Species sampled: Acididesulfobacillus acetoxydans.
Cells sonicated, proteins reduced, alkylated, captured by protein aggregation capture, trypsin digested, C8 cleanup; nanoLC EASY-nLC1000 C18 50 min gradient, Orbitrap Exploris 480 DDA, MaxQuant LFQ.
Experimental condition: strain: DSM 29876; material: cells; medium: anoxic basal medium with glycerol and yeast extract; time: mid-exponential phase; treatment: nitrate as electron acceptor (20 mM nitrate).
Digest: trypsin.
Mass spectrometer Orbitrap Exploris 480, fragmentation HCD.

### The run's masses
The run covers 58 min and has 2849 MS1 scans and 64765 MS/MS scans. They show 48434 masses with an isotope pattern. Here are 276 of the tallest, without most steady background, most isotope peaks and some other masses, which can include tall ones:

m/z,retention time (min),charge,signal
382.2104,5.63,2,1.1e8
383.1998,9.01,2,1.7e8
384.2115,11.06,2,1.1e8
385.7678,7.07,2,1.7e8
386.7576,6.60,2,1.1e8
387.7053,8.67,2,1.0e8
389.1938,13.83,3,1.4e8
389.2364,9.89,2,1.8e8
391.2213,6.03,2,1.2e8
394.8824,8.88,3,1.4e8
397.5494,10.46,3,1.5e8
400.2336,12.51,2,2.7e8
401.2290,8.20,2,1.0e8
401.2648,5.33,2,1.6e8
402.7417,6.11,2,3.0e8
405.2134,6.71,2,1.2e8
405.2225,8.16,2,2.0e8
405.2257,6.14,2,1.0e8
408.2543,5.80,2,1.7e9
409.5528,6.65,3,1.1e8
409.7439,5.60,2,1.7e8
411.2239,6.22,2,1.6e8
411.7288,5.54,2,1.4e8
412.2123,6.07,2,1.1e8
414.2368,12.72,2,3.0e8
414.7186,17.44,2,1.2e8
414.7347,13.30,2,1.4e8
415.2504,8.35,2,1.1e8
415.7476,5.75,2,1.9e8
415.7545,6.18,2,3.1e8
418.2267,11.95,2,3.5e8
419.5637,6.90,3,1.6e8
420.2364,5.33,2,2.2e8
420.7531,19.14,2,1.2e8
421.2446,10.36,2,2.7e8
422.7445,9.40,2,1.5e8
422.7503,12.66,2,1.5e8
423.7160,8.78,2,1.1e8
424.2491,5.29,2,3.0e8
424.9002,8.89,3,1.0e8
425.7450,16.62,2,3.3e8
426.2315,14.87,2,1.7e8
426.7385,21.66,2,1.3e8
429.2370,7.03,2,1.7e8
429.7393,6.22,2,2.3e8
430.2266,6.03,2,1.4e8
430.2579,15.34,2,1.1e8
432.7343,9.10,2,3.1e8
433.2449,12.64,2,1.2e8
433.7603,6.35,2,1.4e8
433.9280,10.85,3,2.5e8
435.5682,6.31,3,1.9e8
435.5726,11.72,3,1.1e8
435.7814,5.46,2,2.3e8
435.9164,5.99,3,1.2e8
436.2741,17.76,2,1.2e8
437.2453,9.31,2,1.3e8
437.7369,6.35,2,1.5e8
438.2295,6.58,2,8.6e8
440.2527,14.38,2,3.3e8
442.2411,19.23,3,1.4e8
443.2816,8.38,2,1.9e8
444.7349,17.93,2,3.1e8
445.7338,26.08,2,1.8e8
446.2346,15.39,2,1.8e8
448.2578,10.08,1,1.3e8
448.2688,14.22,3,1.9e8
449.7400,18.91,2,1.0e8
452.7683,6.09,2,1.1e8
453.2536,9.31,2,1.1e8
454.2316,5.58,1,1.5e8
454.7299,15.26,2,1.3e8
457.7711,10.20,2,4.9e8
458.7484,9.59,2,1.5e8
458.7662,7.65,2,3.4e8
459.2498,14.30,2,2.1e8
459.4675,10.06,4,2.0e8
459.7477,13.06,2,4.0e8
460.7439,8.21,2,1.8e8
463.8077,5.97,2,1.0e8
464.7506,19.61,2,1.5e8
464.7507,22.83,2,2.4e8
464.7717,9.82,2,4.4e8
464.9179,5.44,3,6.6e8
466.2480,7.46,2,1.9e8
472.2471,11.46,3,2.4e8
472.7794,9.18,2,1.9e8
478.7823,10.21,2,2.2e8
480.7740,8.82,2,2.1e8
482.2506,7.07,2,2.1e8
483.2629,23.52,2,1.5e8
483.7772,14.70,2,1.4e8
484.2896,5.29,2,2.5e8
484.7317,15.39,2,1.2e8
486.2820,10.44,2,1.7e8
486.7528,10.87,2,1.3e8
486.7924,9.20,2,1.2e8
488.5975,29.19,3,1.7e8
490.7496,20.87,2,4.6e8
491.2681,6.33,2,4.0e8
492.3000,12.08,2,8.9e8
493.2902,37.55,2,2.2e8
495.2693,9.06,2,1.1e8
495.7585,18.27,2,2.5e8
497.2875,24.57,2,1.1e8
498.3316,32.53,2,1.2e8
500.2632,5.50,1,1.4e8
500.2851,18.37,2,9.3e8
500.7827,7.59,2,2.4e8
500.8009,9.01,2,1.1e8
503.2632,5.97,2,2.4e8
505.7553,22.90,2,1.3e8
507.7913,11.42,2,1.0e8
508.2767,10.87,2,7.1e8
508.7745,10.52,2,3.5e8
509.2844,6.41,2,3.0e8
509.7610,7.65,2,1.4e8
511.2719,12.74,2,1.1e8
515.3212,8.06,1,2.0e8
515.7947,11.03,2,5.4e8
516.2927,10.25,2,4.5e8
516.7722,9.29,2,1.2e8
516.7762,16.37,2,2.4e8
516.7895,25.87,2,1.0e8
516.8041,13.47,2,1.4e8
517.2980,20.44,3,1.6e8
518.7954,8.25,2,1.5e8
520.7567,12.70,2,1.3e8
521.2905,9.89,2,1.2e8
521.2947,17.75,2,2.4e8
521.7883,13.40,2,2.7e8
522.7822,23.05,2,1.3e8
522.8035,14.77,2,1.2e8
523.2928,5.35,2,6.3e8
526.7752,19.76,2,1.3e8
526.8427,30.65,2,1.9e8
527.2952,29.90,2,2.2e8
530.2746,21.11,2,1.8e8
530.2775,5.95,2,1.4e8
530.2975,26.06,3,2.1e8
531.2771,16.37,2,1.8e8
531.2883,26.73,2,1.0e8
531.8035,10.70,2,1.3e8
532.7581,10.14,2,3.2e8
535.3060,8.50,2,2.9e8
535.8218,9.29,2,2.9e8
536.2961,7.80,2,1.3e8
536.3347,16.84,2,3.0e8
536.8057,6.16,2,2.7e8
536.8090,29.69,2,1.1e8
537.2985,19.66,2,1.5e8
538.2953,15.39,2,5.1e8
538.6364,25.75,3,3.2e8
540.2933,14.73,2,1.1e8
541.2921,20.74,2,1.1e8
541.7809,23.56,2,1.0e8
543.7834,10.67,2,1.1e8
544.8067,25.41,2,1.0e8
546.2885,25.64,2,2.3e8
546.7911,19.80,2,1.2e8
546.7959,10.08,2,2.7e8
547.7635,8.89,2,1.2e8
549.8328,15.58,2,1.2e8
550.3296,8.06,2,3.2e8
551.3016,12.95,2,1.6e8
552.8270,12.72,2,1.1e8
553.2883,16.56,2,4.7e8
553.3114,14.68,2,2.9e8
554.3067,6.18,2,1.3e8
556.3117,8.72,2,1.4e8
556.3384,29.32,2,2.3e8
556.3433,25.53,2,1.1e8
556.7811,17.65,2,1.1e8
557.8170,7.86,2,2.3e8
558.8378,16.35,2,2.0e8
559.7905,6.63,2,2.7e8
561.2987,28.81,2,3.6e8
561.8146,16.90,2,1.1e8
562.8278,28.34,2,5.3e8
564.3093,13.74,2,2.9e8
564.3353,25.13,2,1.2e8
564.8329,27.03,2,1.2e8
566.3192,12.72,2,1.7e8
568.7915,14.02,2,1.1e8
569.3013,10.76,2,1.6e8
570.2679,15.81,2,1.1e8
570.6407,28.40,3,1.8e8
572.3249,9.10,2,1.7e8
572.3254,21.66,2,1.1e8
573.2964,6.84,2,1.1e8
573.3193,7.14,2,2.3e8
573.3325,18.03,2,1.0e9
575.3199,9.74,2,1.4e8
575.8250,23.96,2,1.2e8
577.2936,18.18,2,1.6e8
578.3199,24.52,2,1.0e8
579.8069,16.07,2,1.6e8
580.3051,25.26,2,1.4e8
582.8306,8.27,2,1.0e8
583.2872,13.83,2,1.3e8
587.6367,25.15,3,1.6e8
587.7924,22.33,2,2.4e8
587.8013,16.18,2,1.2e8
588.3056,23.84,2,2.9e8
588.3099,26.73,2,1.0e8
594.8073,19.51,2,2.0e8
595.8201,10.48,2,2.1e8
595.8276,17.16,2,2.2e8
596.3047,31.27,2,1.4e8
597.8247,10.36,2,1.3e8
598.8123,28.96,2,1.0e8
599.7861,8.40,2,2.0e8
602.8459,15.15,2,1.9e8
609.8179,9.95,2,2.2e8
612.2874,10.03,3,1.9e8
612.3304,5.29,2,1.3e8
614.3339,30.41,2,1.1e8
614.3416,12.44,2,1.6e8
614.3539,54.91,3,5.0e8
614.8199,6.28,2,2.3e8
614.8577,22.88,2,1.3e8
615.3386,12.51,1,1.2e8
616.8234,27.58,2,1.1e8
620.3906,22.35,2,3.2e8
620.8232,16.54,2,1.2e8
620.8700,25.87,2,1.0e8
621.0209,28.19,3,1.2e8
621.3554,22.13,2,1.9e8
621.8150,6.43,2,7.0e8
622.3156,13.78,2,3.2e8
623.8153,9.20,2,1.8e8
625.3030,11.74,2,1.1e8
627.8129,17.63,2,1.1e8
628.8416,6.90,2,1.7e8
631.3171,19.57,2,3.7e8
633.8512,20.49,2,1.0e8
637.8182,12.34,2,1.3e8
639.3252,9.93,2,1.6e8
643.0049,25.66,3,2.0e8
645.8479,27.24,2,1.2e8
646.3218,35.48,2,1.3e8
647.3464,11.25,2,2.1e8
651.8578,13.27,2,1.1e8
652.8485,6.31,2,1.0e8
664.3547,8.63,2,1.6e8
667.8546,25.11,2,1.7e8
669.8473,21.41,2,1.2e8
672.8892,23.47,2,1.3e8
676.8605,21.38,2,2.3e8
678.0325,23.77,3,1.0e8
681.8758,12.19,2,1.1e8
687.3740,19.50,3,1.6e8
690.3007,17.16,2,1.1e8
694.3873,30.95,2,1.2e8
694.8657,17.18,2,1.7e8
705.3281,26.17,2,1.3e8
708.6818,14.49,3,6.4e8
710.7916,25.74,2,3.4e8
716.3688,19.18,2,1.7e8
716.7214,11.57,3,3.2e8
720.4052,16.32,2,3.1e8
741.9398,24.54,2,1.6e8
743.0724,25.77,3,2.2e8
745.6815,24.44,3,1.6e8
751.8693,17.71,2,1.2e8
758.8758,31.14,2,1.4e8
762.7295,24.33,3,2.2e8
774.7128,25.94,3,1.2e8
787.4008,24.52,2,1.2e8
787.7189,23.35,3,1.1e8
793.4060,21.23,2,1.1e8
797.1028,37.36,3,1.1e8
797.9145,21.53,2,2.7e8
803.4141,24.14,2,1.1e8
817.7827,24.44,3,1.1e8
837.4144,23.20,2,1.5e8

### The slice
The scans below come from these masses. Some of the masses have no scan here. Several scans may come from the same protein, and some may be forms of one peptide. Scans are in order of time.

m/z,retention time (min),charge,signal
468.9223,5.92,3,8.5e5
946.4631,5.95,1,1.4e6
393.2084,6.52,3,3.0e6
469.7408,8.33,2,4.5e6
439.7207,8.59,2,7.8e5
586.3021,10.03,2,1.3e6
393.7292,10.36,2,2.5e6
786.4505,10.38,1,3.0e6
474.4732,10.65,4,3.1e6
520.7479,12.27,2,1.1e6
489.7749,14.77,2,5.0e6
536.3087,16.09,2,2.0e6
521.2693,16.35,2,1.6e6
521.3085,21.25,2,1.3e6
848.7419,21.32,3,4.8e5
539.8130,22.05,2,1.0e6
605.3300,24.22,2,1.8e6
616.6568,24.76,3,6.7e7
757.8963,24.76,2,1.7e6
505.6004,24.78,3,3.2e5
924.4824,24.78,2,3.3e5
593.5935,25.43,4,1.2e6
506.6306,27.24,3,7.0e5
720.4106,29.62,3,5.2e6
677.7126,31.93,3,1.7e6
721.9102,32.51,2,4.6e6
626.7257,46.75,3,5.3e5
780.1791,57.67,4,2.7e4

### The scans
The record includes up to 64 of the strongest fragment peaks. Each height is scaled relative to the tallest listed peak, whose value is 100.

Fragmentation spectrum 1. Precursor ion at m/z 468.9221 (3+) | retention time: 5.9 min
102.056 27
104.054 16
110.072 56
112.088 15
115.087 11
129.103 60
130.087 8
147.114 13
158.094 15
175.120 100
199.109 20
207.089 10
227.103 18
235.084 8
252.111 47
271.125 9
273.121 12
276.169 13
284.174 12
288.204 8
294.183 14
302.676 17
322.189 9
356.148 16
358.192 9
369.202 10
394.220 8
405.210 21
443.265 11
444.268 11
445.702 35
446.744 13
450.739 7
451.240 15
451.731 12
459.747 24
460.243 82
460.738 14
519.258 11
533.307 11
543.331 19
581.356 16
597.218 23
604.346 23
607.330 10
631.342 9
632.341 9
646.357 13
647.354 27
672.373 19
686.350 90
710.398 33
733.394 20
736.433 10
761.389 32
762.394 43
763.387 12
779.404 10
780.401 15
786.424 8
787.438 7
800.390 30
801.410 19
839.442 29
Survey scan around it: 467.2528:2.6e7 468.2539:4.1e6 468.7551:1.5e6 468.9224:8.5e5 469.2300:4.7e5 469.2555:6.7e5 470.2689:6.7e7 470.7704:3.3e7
Interpretation: ARTTLEEAKETR
Posterior probability: 99%
Protein: Nuclease SbcCD subunit C (DEACI_0396, A0A8S0VVR2)
Identified fragments: immonium E = 102.056; immonium R-NH3 = 112.088; y1-NH3 = 158.094; y1 = 175.120; y2 = 276.169; y5++ = 302.676; y6-H2O++ = 358.192; y3 = 405.210; y4 = 533.307; b5 = 543.331; y5 = 604.346; b6 = 672.373; y6 = 733.394; b7 = 801.410

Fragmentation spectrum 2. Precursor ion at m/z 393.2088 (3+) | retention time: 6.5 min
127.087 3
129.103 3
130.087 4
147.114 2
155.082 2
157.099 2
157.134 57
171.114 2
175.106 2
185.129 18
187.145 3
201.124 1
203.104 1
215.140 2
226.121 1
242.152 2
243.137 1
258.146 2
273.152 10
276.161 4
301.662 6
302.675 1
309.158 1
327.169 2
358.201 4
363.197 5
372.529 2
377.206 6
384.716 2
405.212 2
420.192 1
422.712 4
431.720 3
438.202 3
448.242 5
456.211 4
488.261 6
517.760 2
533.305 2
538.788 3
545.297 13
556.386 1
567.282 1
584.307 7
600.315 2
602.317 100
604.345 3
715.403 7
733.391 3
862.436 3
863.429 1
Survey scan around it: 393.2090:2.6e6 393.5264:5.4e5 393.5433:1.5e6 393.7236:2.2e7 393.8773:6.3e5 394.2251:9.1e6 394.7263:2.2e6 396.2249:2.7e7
Against scan 1, this peptide measures about 227.14 Da lighter. Recurring here: that scan's y3, y4, y5, y5++ and y6.
Interpretation: TTLEEAKETR
Posterior probability: 90%
Protein: Nuclease SbcCD subunit C (DEACI_0396, A0A8S0VVR2)
Identified fragments: a2 = 175.106; b2 = 203.104; y5++ = 302.675; y3 = 405.212; y7-H2O++ = 422.712; y7++ = 431.720; y8++ = 488.261; y4 = 533.305; y9++ = 538.788; y5 = 604.345; y6 = 733.391; y7 = 862.436
Another precursor seems to contribute: ALGPATEK/2 at m/z 393.72, with y1 = 147.114; b2 = 185.129; b3 = 242.152; y3 = 377.206; y4 = 448.242; y5 = 545.297; y6 = 602.317; y7 = 715.403

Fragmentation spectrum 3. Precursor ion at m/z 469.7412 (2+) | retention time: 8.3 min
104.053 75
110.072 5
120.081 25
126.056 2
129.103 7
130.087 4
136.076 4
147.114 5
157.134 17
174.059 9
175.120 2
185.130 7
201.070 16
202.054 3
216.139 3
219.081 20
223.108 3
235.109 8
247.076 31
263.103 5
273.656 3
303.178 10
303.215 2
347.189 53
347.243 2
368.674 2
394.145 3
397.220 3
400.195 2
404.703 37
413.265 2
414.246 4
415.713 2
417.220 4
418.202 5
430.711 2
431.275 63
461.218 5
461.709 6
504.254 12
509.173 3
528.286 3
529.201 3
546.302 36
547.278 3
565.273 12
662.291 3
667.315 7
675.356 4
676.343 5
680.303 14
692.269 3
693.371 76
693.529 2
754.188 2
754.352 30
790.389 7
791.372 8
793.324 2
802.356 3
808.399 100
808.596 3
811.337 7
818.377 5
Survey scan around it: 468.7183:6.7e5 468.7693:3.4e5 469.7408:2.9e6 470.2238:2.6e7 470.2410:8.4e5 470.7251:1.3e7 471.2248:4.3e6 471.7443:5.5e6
Interpretation: ALSYSGGQR
Posterior probability: 90%
Protein: ABC transporter (DEACI_1023, A0A8S0X3U3)
Identified fragments: immonium Y = 136.076; a2 = 157.134; y1 = 175.120; b2 = 185.130; y2 = 303.178; y7-H2O++ = 368.674; y4-NH3 = 400.195; y4 = 417.220; p-NH3++ = 461.218; y5 = 504.254; y6 = 667.315; y7 = 754.352

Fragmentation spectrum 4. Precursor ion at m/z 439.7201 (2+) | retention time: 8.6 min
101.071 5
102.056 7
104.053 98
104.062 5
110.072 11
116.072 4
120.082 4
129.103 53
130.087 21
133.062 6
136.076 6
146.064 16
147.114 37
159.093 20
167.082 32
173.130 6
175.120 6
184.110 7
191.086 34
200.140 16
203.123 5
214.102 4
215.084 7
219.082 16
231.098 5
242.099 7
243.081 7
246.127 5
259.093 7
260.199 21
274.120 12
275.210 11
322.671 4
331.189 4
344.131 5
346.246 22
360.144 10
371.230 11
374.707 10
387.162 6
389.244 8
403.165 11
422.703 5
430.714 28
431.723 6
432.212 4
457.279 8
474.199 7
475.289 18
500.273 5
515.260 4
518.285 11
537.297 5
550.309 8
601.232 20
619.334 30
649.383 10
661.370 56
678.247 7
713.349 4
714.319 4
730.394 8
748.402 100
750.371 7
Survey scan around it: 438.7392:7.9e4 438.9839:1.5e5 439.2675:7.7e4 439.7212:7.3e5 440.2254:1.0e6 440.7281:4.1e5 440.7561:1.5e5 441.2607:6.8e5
Interpretation: QMTEEIK
Posterior probability: 99%
Protein: Nuclease SbcCD subunit C (DEACI_0396, A0A8S0VVR2)
Identified fragments: a1 = 101.071; immonium E = 102.056; immonium M = 104.053; y1-H2O = 129.103; y1-NH3 = 130.087; y1 = 147.114; b2-H2O = 242.099; b2-NH3 = 243.081; y2 = 260.199; b3-NH3 = 344.131; int. TEE = 360.144; y3-H2O = 371.230; y3 = 389.244; p-H2O++ = 430.714; y4-H2O = 500.273; y4 = 518.285; b5-H2O = 601.232; y5 = 619.334; b6-H2O = 714.319; y6 = 750.371

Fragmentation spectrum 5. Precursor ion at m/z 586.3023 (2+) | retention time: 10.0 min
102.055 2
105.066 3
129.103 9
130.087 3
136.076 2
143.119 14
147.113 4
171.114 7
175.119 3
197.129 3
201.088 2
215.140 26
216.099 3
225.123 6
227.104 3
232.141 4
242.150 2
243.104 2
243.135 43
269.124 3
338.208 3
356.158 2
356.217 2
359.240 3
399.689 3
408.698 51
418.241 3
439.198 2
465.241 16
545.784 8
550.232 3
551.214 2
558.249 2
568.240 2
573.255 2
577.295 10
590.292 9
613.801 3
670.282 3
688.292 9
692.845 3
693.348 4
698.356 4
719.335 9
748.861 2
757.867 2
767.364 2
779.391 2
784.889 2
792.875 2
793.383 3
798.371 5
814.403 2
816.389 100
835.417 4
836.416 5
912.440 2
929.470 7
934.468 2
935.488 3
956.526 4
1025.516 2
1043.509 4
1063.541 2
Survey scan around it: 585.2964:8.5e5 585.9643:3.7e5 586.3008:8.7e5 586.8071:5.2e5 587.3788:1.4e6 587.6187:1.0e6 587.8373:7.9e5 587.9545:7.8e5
Interpretation: ELLPEGDRDK
Posterior probability: 99%
Protein: Nuclease SbcCD subunit C (DEACI_0396, A0A8S0VVR2)
Identified fragments: a1 = 102.055; y1-H2O = 129.103; y1-NH3 = 130.087; y1 = 147.113; a2 = 215.140; b2-H2O = 225.123; int. PE = 227.104; b2 = 243.135; b3-H2O = 338.208; b3 = 356.217; y7-H2O++ = 399.689; y7++ = 408.698; y3 = 418.241; y8++ = 465.241; p-H2O++ = 577.295; y5 = 590.292; int. PEGDRD = 670.282; y6 = 719.335; y7-H2O = 798.371; y7 = 816.389; y8-NH3 = 912.440; y8 = 929.470
Another precursor seems to contribute: AVAEGTYQVHSHDIAR/3 at m/z 585.30, with b2 = 171.114; y1 = 175.119; b3 = 242.150; y3 = 359.240; y6 = 698.356; y7 = 835.417

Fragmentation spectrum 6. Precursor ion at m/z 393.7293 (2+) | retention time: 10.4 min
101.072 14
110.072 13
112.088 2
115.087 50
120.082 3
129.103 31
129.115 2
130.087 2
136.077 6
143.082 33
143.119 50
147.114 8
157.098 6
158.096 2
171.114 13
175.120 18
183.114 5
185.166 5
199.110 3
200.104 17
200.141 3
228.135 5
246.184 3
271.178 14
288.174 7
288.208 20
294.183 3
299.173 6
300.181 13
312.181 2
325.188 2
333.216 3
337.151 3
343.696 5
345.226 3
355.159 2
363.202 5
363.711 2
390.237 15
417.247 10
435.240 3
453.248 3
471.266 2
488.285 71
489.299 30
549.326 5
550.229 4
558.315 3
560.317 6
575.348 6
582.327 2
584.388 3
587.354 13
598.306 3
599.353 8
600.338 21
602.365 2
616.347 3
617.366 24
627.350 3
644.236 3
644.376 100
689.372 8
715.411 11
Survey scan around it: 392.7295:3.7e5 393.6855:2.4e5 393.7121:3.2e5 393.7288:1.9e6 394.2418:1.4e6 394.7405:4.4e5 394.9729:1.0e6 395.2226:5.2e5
Interpretation: AAGVAELR
Posterior probability: 99%
Protein: Nuclease SbcCD subunit C (DEACI_0396, A0A8S0VVR2)
Identified fragments: immonium R-NH3 = 112.088; a2 = 115.087; int. GV-CO = 129.103; immonium R = 129.115; b2 = 143.082; int. VA-CO = 143.119; int. GV = 157.098; y1-NH3 = 158.096; int. VA = 171.114; y1 = 175.120; b3 = 200.104; int. AGV = 228.135; y2-NH3 = 271.178; y2 = 288.208; y5++ = 294.183; b4 = 299.173; y3 = 417.247; y4 = 488.285; y5 = 587.354; y6-NH3 = 627.350; y6 = 644.376; y7 = 715.411

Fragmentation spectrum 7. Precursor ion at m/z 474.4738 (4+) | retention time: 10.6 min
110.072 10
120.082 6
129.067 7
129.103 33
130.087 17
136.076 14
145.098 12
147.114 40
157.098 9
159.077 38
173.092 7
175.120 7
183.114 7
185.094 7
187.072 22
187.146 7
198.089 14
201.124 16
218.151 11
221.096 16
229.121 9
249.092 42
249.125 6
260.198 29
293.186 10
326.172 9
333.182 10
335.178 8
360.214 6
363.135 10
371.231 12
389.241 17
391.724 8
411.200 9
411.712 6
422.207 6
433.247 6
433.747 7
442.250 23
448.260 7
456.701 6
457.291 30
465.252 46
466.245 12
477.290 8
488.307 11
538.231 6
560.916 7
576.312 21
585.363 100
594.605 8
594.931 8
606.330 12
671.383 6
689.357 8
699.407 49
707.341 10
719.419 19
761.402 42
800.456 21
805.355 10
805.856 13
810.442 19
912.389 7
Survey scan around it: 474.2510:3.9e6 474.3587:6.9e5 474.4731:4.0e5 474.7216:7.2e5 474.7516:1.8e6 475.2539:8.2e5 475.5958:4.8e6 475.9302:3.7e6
Interpretation: ITADTDRDHYMTAGEAK
Posterior probability: 90%
Protein: ATP-dependent Clp protease proteolytic subunit (clpP, A0A8S0WKV6)
Identified fragments: immonium H = 110.072; y1-H2O = 129.103; y1-NH3 = 130.087; immonium Y = 136.076; y1 = 147.114; a2 = 187.146; y2-NH3 = 201.124; y2 = 218.151; y15+++ = 560.916; y16+++ = 594.605; y7 = 707.341; y14++ = 805.355; y14++ isotope = 805.856
Another precursor seems to contribute: M[Oxidation]TNPVELK/2 at m/z 474.25, with b2 = 249.092; y2 = 260.198; b3 = 363.135; y3 = 389.241; y4 = 488.307; y5 = 585.363; y6 = 699.407; y7 = 800.456

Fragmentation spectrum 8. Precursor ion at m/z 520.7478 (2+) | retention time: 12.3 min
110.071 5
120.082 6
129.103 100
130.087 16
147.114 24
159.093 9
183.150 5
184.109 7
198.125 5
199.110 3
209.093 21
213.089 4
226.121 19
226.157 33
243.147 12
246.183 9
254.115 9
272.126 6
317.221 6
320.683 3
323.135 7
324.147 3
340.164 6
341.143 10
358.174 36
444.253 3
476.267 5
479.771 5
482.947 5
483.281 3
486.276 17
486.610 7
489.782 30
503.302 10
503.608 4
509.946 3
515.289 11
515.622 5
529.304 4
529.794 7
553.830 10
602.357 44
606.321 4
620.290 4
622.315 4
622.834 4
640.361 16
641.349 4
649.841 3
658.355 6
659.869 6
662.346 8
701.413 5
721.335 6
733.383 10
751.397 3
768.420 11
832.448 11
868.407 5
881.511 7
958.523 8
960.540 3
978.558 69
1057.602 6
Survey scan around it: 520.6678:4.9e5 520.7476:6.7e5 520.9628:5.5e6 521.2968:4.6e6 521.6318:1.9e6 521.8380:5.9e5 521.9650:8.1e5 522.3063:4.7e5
Interpretation: ATFTQGMER
Posterior probability: 90%
Protein: Penicillin binding protein transpeptidase domain (DEACI_2550, A0A8S0X5R9)
Identified fragments: immonium F = 120.082; y5 = 620.290; y6 = 721.335; y7 = 868.407
Another precursor seems to contribute: NKDPKPLQHWAVK/3 at m/z 520.96, with y1 = 147.114; b2 = 243.147; y2 = 246.183; y3 = 317.221; b3 = 358.174; y5 = 640.361; y6 = 768.420; y8 = 978.558

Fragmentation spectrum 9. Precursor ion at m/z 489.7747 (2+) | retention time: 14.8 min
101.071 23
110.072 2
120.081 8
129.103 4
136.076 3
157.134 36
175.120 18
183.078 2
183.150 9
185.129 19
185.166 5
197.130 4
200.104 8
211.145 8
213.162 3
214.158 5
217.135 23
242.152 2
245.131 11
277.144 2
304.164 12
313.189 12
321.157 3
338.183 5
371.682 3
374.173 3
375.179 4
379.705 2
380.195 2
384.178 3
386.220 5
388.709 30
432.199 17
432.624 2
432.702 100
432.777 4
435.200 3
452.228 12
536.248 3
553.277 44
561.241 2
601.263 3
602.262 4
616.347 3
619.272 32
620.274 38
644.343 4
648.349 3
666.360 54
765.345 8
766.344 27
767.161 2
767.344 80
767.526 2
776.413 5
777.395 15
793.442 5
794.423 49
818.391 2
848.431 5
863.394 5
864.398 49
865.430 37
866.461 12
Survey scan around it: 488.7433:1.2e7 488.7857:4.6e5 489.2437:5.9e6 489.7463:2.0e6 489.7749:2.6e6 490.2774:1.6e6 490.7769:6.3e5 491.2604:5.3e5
Interpretation: LAQLTNYR
Posterior probability: 99%
Protein: Nuclease SbcCD subunit C (DEACI_0396, A0A8S0VVR2)
Identified fragments: immonium Q = 101.071; immonium Y = 136.076; a2 = 157.134; y1 = 175.120; b2 = 185.129; y4++ = 277.144; b3 = 313.189; y2-NH3 = 321.157; y2 = 338.183; y6-H2O++ = 388.709; y3-NH3 = 435.200; y3 = 452.228; y4-NH3 = 536.248; y4 = 553.277; y5-H2O = 648.349; y5 = 666.360; y6-H2O = 776.413; y6-NH3 = 777.395; y6 = 794.423; y7-NH3 = 848.431

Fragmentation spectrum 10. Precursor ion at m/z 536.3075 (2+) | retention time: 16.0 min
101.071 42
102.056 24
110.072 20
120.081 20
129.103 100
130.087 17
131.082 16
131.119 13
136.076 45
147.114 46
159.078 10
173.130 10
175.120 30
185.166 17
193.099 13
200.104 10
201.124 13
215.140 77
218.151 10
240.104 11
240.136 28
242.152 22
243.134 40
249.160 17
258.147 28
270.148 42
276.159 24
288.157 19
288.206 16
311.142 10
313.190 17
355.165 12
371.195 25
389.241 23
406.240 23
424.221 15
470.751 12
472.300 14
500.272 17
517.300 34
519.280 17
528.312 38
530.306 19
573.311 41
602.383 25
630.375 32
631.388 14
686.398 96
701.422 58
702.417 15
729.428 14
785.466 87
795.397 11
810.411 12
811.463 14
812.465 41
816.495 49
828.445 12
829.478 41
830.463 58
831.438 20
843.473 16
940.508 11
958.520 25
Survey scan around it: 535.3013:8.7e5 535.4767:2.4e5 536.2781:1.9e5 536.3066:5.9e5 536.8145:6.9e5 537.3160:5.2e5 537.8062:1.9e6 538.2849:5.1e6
Interpretation: LEQAIQLEK
Posterior probability: 99%
Protein: Nuclease SbcCD subunit C (DEACI_0396, A0A8S0VVR2)
Identified fragments: immonium Q = 101.071; immonium E = 102.056; y1-H2O = 129.103; y1-NH3 = 130.087; y1 = 147.114; a2 = 215.140; b2 = 243.134; y2-H2O = 258.147; y2 = 276.159; int. QAI = 313.190; b3 = 371.195; y3 = 389.241; y7-H2O++ = 406.240; b4-H2O = 424.221; y8-H2O++ = 470.751; y4-NH3 = 500.272; y4 = 517.300; y5 = 630.375; y6 = 701.422; y7-H2O = 811.463; y7-NH3 = 812.465; y7 = 829.478; y8-H2O = 940.508; y8 = 958.520

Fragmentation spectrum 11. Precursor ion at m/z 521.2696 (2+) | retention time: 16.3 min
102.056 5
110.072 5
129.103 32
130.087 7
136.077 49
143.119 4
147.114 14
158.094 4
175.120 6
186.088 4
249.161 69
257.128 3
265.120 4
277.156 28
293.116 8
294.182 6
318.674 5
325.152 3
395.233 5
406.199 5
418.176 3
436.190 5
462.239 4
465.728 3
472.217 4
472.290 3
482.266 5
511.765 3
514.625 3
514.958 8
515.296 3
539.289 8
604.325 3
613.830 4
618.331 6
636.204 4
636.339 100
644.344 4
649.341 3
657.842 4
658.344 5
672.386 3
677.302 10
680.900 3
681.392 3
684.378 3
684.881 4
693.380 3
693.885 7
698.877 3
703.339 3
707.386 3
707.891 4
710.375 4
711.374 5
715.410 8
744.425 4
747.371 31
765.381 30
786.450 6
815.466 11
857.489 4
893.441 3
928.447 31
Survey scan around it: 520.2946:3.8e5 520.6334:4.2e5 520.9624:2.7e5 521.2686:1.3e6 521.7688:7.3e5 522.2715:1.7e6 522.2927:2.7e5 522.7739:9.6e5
Interpretation: IYEPGSTFK
Posterior probability: 99%
Protein: Penicillin binding protein transpeptidase domain (DEACI_2550, A0A8S0X5R9)
Identified fragments: immonium E = 102.056; y1-H2O = 129.103; y1-NH3 = 130.087; immonium Y = 136.077; y1 = 147.114; a2 = 249.161; int. YE-CO = 265.120; b2 = 277.156; int. YE = 293.116; y2 = 294.182; y6++ = 318.674; y3 = 395.233; b3 = 406.199; y4 = 482.266; y5 = 539.289; y6-H2O = 618.331; y6 = 636.339; y7-H2O = 747.371; y7 = 765.381; y8 = 928.447
Another precursor seems to contribute: NAAAGLNLGGGK/2 at m/z 521.79, with b2 = 186.088; b3 = 257.128; y8 = 715.410; y9 = 786.450; y10 = 857.489

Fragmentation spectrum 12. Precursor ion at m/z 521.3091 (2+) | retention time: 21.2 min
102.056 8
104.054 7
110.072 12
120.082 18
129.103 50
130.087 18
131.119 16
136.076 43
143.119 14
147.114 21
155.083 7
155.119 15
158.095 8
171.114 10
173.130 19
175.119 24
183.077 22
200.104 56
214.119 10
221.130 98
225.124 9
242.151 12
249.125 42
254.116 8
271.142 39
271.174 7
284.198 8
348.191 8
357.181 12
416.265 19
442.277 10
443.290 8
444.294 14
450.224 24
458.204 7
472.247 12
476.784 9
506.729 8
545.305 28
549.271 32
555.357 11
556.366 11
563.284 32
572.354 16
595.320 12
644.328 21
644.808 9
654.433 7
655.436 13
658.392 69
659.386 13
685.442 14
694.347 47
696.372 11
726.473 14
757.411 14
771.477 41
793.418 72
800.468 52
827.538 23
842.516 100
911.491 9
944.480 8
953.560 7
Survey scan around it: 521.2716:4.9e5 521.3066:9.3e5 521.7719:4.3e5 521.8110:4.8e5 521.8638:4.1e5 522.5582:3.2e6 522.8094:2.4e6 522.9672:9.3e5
Interpretation: AQAILEGALR
Posterior probability: 99%
Protein: Penicillin binding protein transpeptidase domain (DEACI_2550, A0A8S0X5R9)
Identified fragments: immonium E = 102.056; y1-NH3 = 158.095; y1 = 175.119; b2-NH3 = 183.077; b2 = 200.104; int. GAL = 242.151; b3-NH3 = 254.116; b3 = 271.142; y4 = 416.265; y9-H2O++ = 476.784; y5 = 545.305; y6 = 658.392; y7 = 771.477; y8 = 842.516

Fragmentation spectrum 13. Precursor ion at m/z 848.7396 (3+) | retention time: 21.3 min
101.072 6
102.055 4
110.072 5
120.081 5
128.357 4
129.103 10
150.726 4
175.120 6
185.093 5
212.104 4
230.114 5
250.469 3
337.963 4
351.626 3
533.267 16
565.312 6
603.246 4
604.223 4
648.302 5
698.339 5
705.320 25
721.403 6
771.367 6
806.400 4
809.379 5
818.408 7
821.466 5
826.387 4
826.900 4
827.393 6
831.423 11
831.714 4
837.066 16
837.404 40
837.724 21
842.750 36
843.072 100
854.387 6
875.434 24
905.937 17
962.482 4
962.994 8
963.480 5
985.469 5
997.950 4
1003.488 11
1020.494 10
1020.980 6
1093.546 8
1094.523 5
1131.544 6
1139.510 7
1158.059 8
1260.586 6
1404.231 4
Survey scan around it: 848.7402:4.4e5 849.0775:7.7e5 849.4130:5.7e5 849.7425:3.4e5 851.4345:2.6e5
Interpretation: QTEFDLHGVEKEQQGLGDASAER
Posterior probability: 99%
Protein: Nuclease SbcCD subunit C (DEACI_0396, A0A8S0VVR2)
Identified fragments: a1 = 101.072; immonium E = 102.055; immonium H = 110.072; immonium F = 120.081; y1 = 175.120; b2-H2O = 212.104; b2 = 230.114; y5 = 533.267; b5-H2O = 603.246; b5-NH3 = 604.223; y6 = 648.302; b12-H2O++ = 698.339; y7 = 705.320; b13++ = 771.367; y8 = 818.408; b14-H2O++ = 826.387; y16++ = 837.404; p-NH3+++ = 843.072; y9 = 875.434; y17++ = 905.937; y18++ = 962.482; y10-H2O = 985.469; b18-NH3++ = 997.950; y10 = 1003.488; y20++ = 1093.546; y11 = 1131.544; b10-NH3 = 1139.510; y21++ = 1158.059; y12 = 1260.586

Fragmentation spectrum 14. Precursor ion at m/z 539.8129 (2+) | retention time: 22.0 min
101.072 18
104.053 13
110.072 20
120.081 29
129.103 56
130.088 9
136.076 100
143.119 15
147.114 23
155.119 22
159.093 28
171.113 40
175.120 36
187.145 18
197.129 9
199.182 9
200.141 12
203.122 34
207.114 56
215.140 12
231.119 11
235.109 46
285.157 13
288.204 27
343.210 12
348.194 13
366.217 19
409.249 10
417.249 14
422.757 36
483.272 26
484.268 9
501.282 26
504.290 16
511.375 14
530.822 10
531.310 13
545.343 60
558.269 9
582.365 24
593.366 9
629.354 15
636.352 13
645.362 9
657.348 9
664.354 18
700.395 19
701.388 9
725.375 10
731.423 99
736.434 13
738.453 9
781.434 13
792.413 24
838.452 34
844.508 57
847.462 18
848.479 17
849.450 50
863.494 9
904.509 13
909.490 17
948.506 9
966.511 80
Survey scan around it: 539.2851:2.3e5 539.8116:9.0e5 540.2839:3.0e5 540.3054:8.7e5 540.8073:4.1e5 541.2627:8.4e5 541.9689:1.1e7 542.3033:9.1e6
Interpretation: AYLWKEIR
Posterior probability: 99%
Protein: ABC transporter (DEACI_1023, A0A8S0X3U3)
Identified fragments: immonium Y = 136.076; immonium W = 159.093; y1 = 175.120; a2 = 207.114; b2 = 235.109; y2 = 288.204; b3 = 348.194; y5++ = 366.217; y3 = 417.249; y6++ = 422.757; y7++ = 504.290; y4 = 545.343; y5 = 731.423; y6 = 844.508
Another precursor seems to contribute: IGAGGMAIVYK/2 at m/z 540.30, with y1 = 147.114; b2 = 171.113; y3 = 409.249; b7 = 558.269; y5 = 593.366; y7 = 781.434; y8 = 838.452; y9 = 909.490; y10 = 966.511

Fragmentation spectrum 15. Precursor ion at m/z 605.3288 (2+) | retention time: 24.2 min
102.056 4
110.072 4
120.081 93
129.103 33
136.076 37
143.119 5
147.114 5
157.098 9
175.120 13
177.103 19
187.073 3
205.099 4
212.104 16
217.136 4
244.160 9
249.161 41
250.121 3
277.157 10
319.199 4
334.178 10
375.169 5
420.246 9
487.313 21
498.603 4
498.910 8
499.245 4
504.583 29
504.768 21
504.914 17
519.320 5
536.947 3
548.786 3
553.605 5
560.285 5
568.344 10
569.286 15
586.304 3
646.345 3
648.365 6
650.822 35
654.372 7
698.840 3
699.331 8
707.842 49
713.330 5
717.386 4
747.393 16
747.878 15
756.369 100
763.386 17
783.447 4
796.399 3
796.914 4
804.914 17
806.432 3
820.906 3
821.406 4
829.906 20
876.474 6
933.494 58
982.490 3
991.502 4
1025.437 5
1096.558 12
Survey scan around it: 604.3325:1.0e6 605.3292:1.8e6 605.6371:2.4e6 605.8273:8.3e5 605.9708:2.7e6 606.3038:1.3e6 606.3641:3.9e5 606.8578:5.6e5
Interpretation: LYGLDEVTATK
Posterior probability: 99%
Protein: ABC transporter (DEACI_1023, A0A8S0X3U3)
Identified fragments: immonium E = 102.056; y1-H2O = 129.103; immonium Y = 136.076; y1 = 147.114; a2 = 249.161; b2 = 277.157; y3 = 319.199; b3 = 334.178; y4 = 420.246; y5 = 519.320; y10++ = 548.786; y6 = 648.365; y7 = 763.386; y8 = 876.474; y9 = 933.494; y10 = 1096.558

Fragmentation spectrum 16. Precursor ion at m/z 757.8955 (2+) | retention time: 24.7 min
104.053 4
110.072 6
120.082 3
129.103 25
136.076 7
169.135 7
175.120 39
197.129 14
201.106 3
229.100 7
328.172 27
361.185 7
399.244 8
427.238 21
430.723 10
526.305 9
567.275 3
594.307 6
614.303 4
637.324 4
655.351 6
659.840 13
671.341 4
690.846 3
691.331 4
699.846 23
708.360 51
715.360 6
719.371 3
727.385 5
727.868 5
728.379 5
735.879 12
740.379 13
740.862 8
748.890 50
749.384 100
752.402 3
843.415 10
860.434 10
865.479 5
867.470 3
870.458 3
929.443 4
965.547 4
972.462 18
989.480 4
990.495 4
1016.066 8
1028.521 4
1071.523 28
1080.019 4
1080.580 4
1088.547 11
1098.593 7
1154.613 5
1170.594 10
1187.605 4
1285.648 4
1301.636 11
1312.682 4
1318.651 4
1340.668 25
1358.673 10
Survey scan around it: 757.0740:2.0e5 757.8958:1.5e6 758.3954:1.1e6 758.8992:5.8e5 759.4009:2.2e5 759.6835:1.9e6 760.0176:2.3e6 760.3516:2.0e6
Interpretation: VPMVVEQTNRGER
Posterior probability: 99%
Protein: ATP-dependent Clp protease proteolytic subunit (clpP, A0A8S0WKV6)
Identified fragments: immonium M = 104.053; a2 = 169.135; y1 = 175.120; b2 = 197.129; int. PM-CO = 201.106; int. PM = 229.100; b3 = 328.172; y3 = 361.185; a4 = 399.244; b4 = 427.238; y7++ = 430.723; b5 = 526.305; y10++ = 594.307; y5-NH3 = 614.303; b6 = 655.351; y11++ = 659.840; y12-NH3++ = 699.846; y12++ = 708.360; y6-NH3 = 715.360; p-H2O++ = 748.890; p-NH3++ = 749.384; y7-NH3 = 843.415; y7 = 860.434; y8-NH3 = 972.462; y8 = 989.480; y9-NH3 = 1071.523; y9 = 1088.547; b10 = 1154.613; y10-NH3 = 1170.594; y10 = 1187.605; y11-NH3 = 1301.636; y11 = 1318.651; b12 = 1340.668

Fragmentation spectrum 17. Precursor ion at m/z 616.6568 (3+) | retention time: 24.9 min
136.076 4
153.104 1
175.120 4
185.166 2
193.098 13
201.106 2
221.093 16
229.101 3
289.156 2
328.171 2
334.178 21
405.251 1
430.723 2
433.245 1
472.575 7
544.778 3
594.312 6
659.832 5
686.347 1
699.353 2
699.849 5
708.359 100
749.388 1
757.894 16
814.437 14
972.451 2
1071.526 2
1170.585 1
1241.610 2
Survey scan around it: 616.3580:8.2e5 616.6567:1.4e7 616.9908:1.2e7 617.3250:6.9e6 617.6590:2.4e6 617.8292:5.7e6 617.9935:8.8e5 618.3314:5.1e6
Against scan 16, the neutral mass is about 333.17 Da heavier. The two peak together, so the shorter may have broken off the longer in the ion source. The peaks in common include that scan's y1, y7++, y10++, y11++ and y12++.
Interpretation: GYLVPMVVEQTNRGER
Posterior probability: 99%
Protein: ATP-dependent Clp protease proteolytic subunit (clpP, A0A8S0WKV6)
Identified fragments: immonium Y = 136.076; y1 = 175.120; a2 = 193.098; int. PM-CO = 201.106; b2 = 221.093; int. PM = 229.101; int. VPM = 328.171; b3 = 334.178; a4 = 405.251; y7++ = 430.723; b4 = 433.245; y9++ = 544.778; y10++ = 594.312; y11++ = 659.832; y12-H2O++ = 699.353; y12-NH3++ = 699.849; y12++ = 708.359; y13-NH3++ = 749.388; y13++ = 757.894; y14++ = 814.437; y8-NH3 = 972.451; y9-NH3 = 1071.526; y10-NH3 = 1170.585

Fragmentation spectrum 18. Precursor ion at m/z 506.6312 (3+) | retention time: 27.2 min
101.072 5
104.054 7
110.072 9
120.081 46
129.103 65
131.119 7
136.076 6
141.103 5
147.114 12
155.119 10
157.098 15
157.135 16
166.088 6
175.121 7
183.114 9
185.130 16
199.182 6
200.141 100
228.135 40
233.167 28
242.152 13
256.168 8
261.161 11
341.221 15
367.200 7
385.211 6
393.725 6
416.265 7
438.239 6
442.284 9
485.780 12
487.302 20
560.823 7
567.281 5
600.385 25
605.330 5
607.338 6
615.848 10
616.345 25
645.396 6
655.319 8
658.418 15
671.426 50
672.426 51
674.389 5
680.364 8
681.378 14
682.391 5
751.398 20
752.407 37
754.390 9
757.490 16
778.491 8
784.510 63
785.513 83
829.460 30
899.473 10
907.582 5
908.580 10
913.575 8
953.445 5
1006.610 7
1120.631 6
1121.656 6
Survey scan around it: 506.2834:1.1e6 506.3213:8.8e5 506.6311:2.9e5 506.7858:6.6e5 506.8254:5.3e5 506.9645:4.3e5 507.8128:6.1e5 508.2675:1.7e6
Interpretation: GVLQNTFLQLKEK
Posterior probability: 90%
Protein: Nuclease SbcCD subunit C (DEACI_0396, A0A8S0VVR2)
Identified fragments: immonium Q = 101.072; immonium F = 120.081; a2 = 129.103; y1 = 147.114; b2 = 157.098; y9++ = 560.823; y10-H2O++ = 615.848; y10-NH3++ = 616.345; y5 = 645.396; y8 = 1006.610; y9 = 1120.631
Another precursor seems to contribute: NIIALAIQR/2 at m/z 506.32, with y1 = 175.121; b2 = 228.135; b3 = 341.221; y3 = 416.265; y4 = 487.302; y5 = 600.385; y6 = 671.426; y7 = 784.510

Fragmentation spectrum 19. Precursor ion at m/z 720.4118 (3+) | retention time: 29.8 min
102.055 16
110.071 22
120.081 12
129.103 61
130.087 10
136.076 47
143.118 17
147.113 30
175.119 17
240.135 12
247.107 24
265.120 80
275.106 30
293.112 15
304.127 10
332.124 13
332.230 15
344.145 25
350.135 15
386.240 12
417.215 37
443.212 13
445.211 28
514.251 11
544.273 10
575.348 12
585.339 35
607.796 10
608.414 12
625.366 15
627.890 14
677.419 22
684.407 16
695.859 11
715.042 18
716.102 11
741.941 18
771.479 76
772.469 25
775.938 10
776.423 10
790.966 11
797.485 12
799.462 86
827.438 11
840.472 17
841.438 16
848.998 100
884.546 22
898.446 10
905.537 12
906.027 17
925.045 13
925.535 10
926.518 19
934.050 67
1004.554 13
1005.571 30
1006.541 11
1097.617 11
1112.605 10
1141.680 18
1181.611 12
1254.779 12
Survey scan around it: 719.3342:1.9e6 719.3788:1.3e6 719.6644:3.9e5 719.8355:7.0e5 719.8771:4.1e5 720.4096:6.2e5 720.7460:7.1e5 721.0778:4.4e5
Interpretation: EYGLVDEVIEKIPVKDGKK
Posterior probability: 99%
Protein: ATP-dependent Clp protease proteolytic subunit (clpP, A0A8S0WKV6)
Identified fragments: a1 = 102.055; y1-H2O = 129.103; y1-NH3 = 130.087; immonium Y = 136.076; y1 = 147.113; a2 = 265.120; b2-H2O = 275.106; b2 = 293.112; b3-H2O = 332.124; y3 = 332.230; int. VDE = 344.145; b3 = 350.135; y7++ = 386.240; int. VDEV = 443.212; b4-H2O = 445.211; b5-H2O = 544.273; y5 = 575.348; int. PVKDGK = 625.366; y11++ = 627.890; y12++ = 677.419; y13++ = 741.941; y7 = 771.479; y14++ = 799.462; y15-NH3++ = 840.472; y15++ = 848.998; y8 = 884.546; y16++ = 905.537; y17-H2O++ = 925.045; y17-NH3++ = 925.535; y17++ = 934.050; y10 = 1141.680; y11 = 1254.779

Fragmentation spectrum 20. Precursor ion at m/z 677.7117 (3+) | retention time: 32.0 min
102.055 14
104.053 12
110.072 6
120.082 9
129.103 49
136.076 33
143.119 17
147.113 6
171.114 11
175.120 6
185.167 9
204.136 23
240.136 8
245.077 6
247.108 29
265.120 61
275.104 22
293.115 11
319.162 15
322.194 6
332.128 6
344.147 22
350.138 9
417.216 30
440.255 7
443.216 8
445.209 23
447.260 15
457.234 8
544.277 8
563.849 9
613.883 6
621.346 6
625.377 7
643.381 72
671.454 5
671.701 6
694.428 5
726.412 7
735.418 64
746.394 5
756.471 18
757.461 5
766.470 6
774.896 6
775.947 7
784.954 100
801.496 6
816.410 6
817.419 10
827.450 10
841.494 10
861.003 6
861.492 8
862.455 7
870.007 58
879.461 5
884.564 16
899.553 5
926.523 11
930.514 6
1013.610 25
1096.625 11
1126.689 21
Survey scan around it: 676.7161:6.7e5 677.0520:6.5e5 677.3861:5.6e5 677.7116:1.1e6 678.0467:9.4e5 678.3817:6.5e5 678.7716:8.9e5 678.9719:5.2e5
Compared with scan 19, the neutral mass is about 128.10 Da lighter. Recurring here: scan 19's b2, b3 and y1. Shifted by that mass, divided by the ion's charge: that scan's y3 to 204.136 (y2 here), y7 to 643.381 (y6 here), y7++ to 322.194 (y6++ here), y11 to 1126.689 (y10 here), y11++ to 563.849 (y10++ here).
Interpretation: EYGLVDEVIEKIPVKDGK
Posterior probability: 99%
Protein: ATP-dependent Clp protease proteolytic subunit (clpP, A0A8S0WKV6)
Identified fragments: a1 = 102.055; y1-H2O = 129.103; immonium Y = 136.076; int. GL-CO = 143.119; y1 = 147.113; int. GL = 171.114; y2 = 204.136; int. DE = 245.077; a2 = 265.120; b2-H2O = 275.104; b2 = 293.115; y3 = 319.162; y6++ = 322.194; b3-H2O = 332.128; int. VDE = 344.147; b3 = 350.138; int. PVKD = 440.255; int. VDEV = 443.216; b4-H2O = 445.209; y4 = 447.260; int. LVDE = 457.234; b5-H2O = 544.277; y10++ = 563.849; y6-H2O = 625.377; y6 = 643.381; p-H2O+++ = 671.701; y13-H2O++ = 726.412; y13++ = 735.418; y7 = 756.471; y14-H2O++ = 775.947; y14++ = 784.954; y15++ = 841.494; y16-H2O++ = 861.003; y16-NH3++ = 861.492; y16++ = 870.007; y8 = 884.564; y9 = 1013.610; y10 = 1126.689

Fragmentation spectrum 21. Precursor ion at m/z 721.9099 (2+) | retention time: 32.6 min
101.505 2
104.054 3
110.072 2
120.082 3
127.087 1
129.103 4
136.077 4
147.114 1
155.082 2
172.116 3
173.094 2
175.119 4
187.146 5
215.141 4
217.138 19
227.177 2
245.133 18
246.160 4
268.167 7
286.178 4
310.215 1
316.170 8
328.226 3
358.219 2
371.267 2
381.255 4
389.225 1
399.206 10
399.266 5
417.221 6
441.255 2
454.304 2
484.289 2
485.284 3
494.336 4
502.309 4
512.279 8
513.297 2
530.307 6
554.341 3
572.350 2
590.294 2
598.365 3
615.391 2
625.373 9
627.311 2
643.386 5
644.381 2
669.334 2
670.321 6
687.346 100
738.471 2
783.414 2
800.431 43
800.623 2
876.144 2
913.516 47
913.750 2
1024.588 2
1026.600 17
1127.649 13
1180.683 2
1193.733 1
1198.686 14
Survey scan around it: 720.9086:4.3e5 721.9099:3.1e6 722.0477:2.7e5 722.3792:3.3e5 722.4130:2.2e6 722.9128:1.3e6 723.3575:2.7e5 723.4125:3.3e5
Interpretation: MLATLLLPSAGEAR
Posterior probability: 99%
Protein: ABC transporter (DEACI_1023, A0A8S0X3U3)
Identified fragments: immonium M = 104.054; int. AT-H2O = 155.082; int. AT = 173.094; y1 = 175.119; int. TL-CO = 187.146; int. TL = 215.141; a2 = 217.138; int. LL = 227.177; b2 = 245.133; y2 = 246.160; int. LAT-H2O = 268.167; int. LAT = 286.178; int. TLL-H2O = 310.215; b3 = 316.170; int. TLL = 328.226; a4 = 389.225; b4-H2O = 399.206; b4 = 417.221; a5 = 502.309; b5 = 530.307; y6 = 590.294; a6 = 615.391; b6-H2O = 625.373; b6 = 643.386; y7-H2O = 669.334; y7-NH3 = 670.321; y7 = 687.346; y8 = 800.431; y9 = 913.516; y10 = 1026.600; y11 = 1127.649; y12-H2O = 1180.683; y12 = 1198.686

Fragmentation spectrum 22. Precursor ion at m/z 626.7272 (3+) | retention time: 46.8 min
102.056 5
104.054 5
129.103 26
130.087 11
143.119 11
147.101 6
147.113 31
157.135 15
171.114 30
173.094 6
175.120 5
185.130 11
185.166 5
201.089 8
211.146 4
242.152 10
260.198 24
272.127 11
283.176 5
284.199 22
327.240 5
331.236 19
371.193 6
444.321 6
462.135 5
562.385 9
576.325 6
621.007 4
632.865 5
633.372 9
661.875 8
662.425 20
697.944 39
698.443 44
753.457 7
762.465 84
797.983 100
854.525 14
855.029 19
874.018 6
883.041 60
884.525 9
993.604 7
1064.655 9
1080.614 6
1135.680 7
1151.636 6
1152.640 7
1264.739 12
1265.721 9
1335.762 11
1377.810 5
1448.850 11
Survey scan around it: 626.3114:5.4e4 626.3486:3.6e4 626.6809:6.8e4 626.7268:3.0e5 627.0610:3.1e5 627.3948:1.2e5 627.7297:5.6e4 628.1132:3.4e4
Interpretation: LGLAEAAESLRPLLIALK
Posterior probability: 99%
Protein: Nuclease SbcCD subunit C (DEACI_0396, A0A8S0VVR2)
Identified fragments: immonium E = 102.056; y1-H2O = 129.103; y1-NH3 = 130.087; a2 = 143.119; y1 = 147.113; int. LA-CO = 157.135; b2 = 171.114; int. AE-CO = 173.094; int. LA = 185.130; int. AE = 201.089; int. PL = 211.146; int. GLA = 242.152; y2 = 260.198; int. AEA = 272.127; b3 = 284.199; y3 = 331.236; int. GLAE = 371.193; y4 = 444.321; y10++ = 562.385; y12++ = 662.425; y13++ = 697.944; y13++ isotope = 698.443; y14-H2O++ = 753.457; y14++ = 762.465; y15++ = 797.983; y16++ = 854.525; y16++ isotope = 855.029; y17++ = 883.041

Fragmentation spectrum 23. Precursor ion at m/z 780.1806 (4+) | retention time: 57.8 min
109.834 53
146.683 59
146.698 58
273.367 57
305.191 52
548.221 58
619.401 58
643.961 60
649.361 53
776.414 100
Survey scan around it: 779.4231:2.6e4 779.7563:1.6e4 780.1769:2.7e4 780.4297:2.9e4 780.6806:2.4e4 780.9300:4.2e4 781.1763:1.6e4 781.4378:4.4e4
Interpretation: VWRSGIGIDKQGRIIYAAGDSLTAETLAR
Posterior probability: 30%
Other candidates: something unlisted (70%)
Protein: Phosphodiester glycosidase (DEACI_3781, A0A8S0WRL2), if the peptide is right
Identified fragments: b12++ = 649.361; y15++ = 776.414

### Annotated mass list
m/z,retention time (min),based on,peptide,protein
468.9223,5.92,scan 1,ARTTLEEAKETR,Nuclease SbcCD subunit C (A0A8S0VVR2)
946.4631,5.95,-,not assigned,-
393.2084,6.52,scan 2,TTLEEAKETR,Nuclease SbcCD subunit C (A0A8S0VVR2)
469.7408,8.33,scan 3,ALSYSGGQR,ABC transporter (A0A8S0X3U3)
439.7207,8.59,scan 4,QMTEEIK,Nuclease SbcCD subunit C (A0A8S0VVR2)
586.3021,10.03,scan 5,ELLPEGDRDK,Nuclease SbcCD subunit C (A0A8S0VVR2)
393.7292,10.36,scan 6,AAGVAELR,Nuclease SbcCD subunit C (A0A8S0VVR2)
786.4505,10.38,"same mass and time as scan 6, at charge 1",AAGVAELR,Nuclease SbcCD subunit C (A0A8S0VVR2)
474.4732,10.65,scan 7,ITADTDRDHYMTAGEAK,clpP
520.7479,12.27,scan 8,ATFTQGMER,Penicillin binding protein transpeptidase domain (A0A8S0X5R9)
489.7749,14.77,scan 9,LAQLTNYR,Nuclease SbcCD subunit C (A0A8S0VVR2)
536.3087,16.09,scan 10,LEQAIQLEK,Nuclease SbcCD subunit C (A0A8S0VVR2)
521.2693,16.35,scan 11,IYEPGSTFK,Penicillin binding protein transpeptidase domain (A0A8S0X5R9)
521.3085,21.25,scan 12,AQAILEGALR,Penicillin binding protein transpeptidase domain (A0A8S0X5R9)
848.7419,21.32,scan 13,QTEFDLHGVEKEQQGLGDASAER,Nuclease SbcCD subunit C (A0A8S0VVR2)
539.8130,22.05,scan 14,AYLWKEIR,ABC transporter (A0A8S0X3U3)
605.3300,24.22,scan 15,LYGLDEVTATK,ABC transporter (A0A8S0X3U3)
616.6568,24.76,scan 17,GYLVPMVVEQTNRGER,clpP
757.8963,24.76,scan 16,VPMVVEQTNRGER,clpP
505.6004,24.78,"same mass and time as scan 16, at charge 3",VPMVVEQTNRGER,clpP
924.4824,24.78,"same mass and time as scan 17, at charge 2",GYLVPMVVEQTNRGER,clpP
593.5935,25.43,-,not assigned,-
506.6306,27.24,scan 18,GVLQNTFLQLKEK,Nuclease SbcCD subunit C (A0A8S0VVR2)
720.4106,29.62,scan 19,EYGLVDEVIEKIPVKDGKK,clpP
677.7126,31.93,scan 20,EYGLVDEVIEKIPVKDGK,clpP
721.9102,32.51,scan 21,MLATLLLPSAGEAR,ABC transporter (A0A8S0X3U3)
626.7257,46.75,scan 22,LGLAEAAESLRPLLIALK,Nuclease SbcCD subunit C (A0A8S0VVR2)
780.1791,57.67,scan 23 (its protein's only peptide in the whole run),VWRSGIGIDKQGRIIYAAGDSLTAETLAR (only a guess),"Phosphodiester glycosidase (A0A8S0WRL2), if the peptide is right (rests on one peptide)"

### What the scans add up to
- Scans 1, 2, 4, 5, 6, 9, 10, 13, 18 and 22: 10 peptides of Nuclease SbcCD subunit C (DEACI_0396, A0A8S0VVR2). These scans cover residues 194-216, 282-299, 354-362, 617-628, 667-684, 948-954, 1006-1018 and 1071-1078 of its 1204 residues.
- Scans 3, 14, 15 and 21: 4 peptides of ABC transporter (DEACI_1023, A0A8S0X3U3). These scans cover residues 58-71, 113-123, 142-150 and 181-188 of its 327 residues.
- Scans 7, 16, 17, 19 and 20: 5 peptides of ATP-dependent Clp protease proteolytic subunit (clpP, A0A8S0WKV6). These scans cover residues 2-17 and 169-204 of its 206 residues.
- Scans 8, 11 and 12: 3 peptides of Penicillin binding protein transpeptidase domain (DEACI_2550, A0A8S0X5R9). These scans cover residues 298-306, 351-359 and 563-572 of its 672 residues.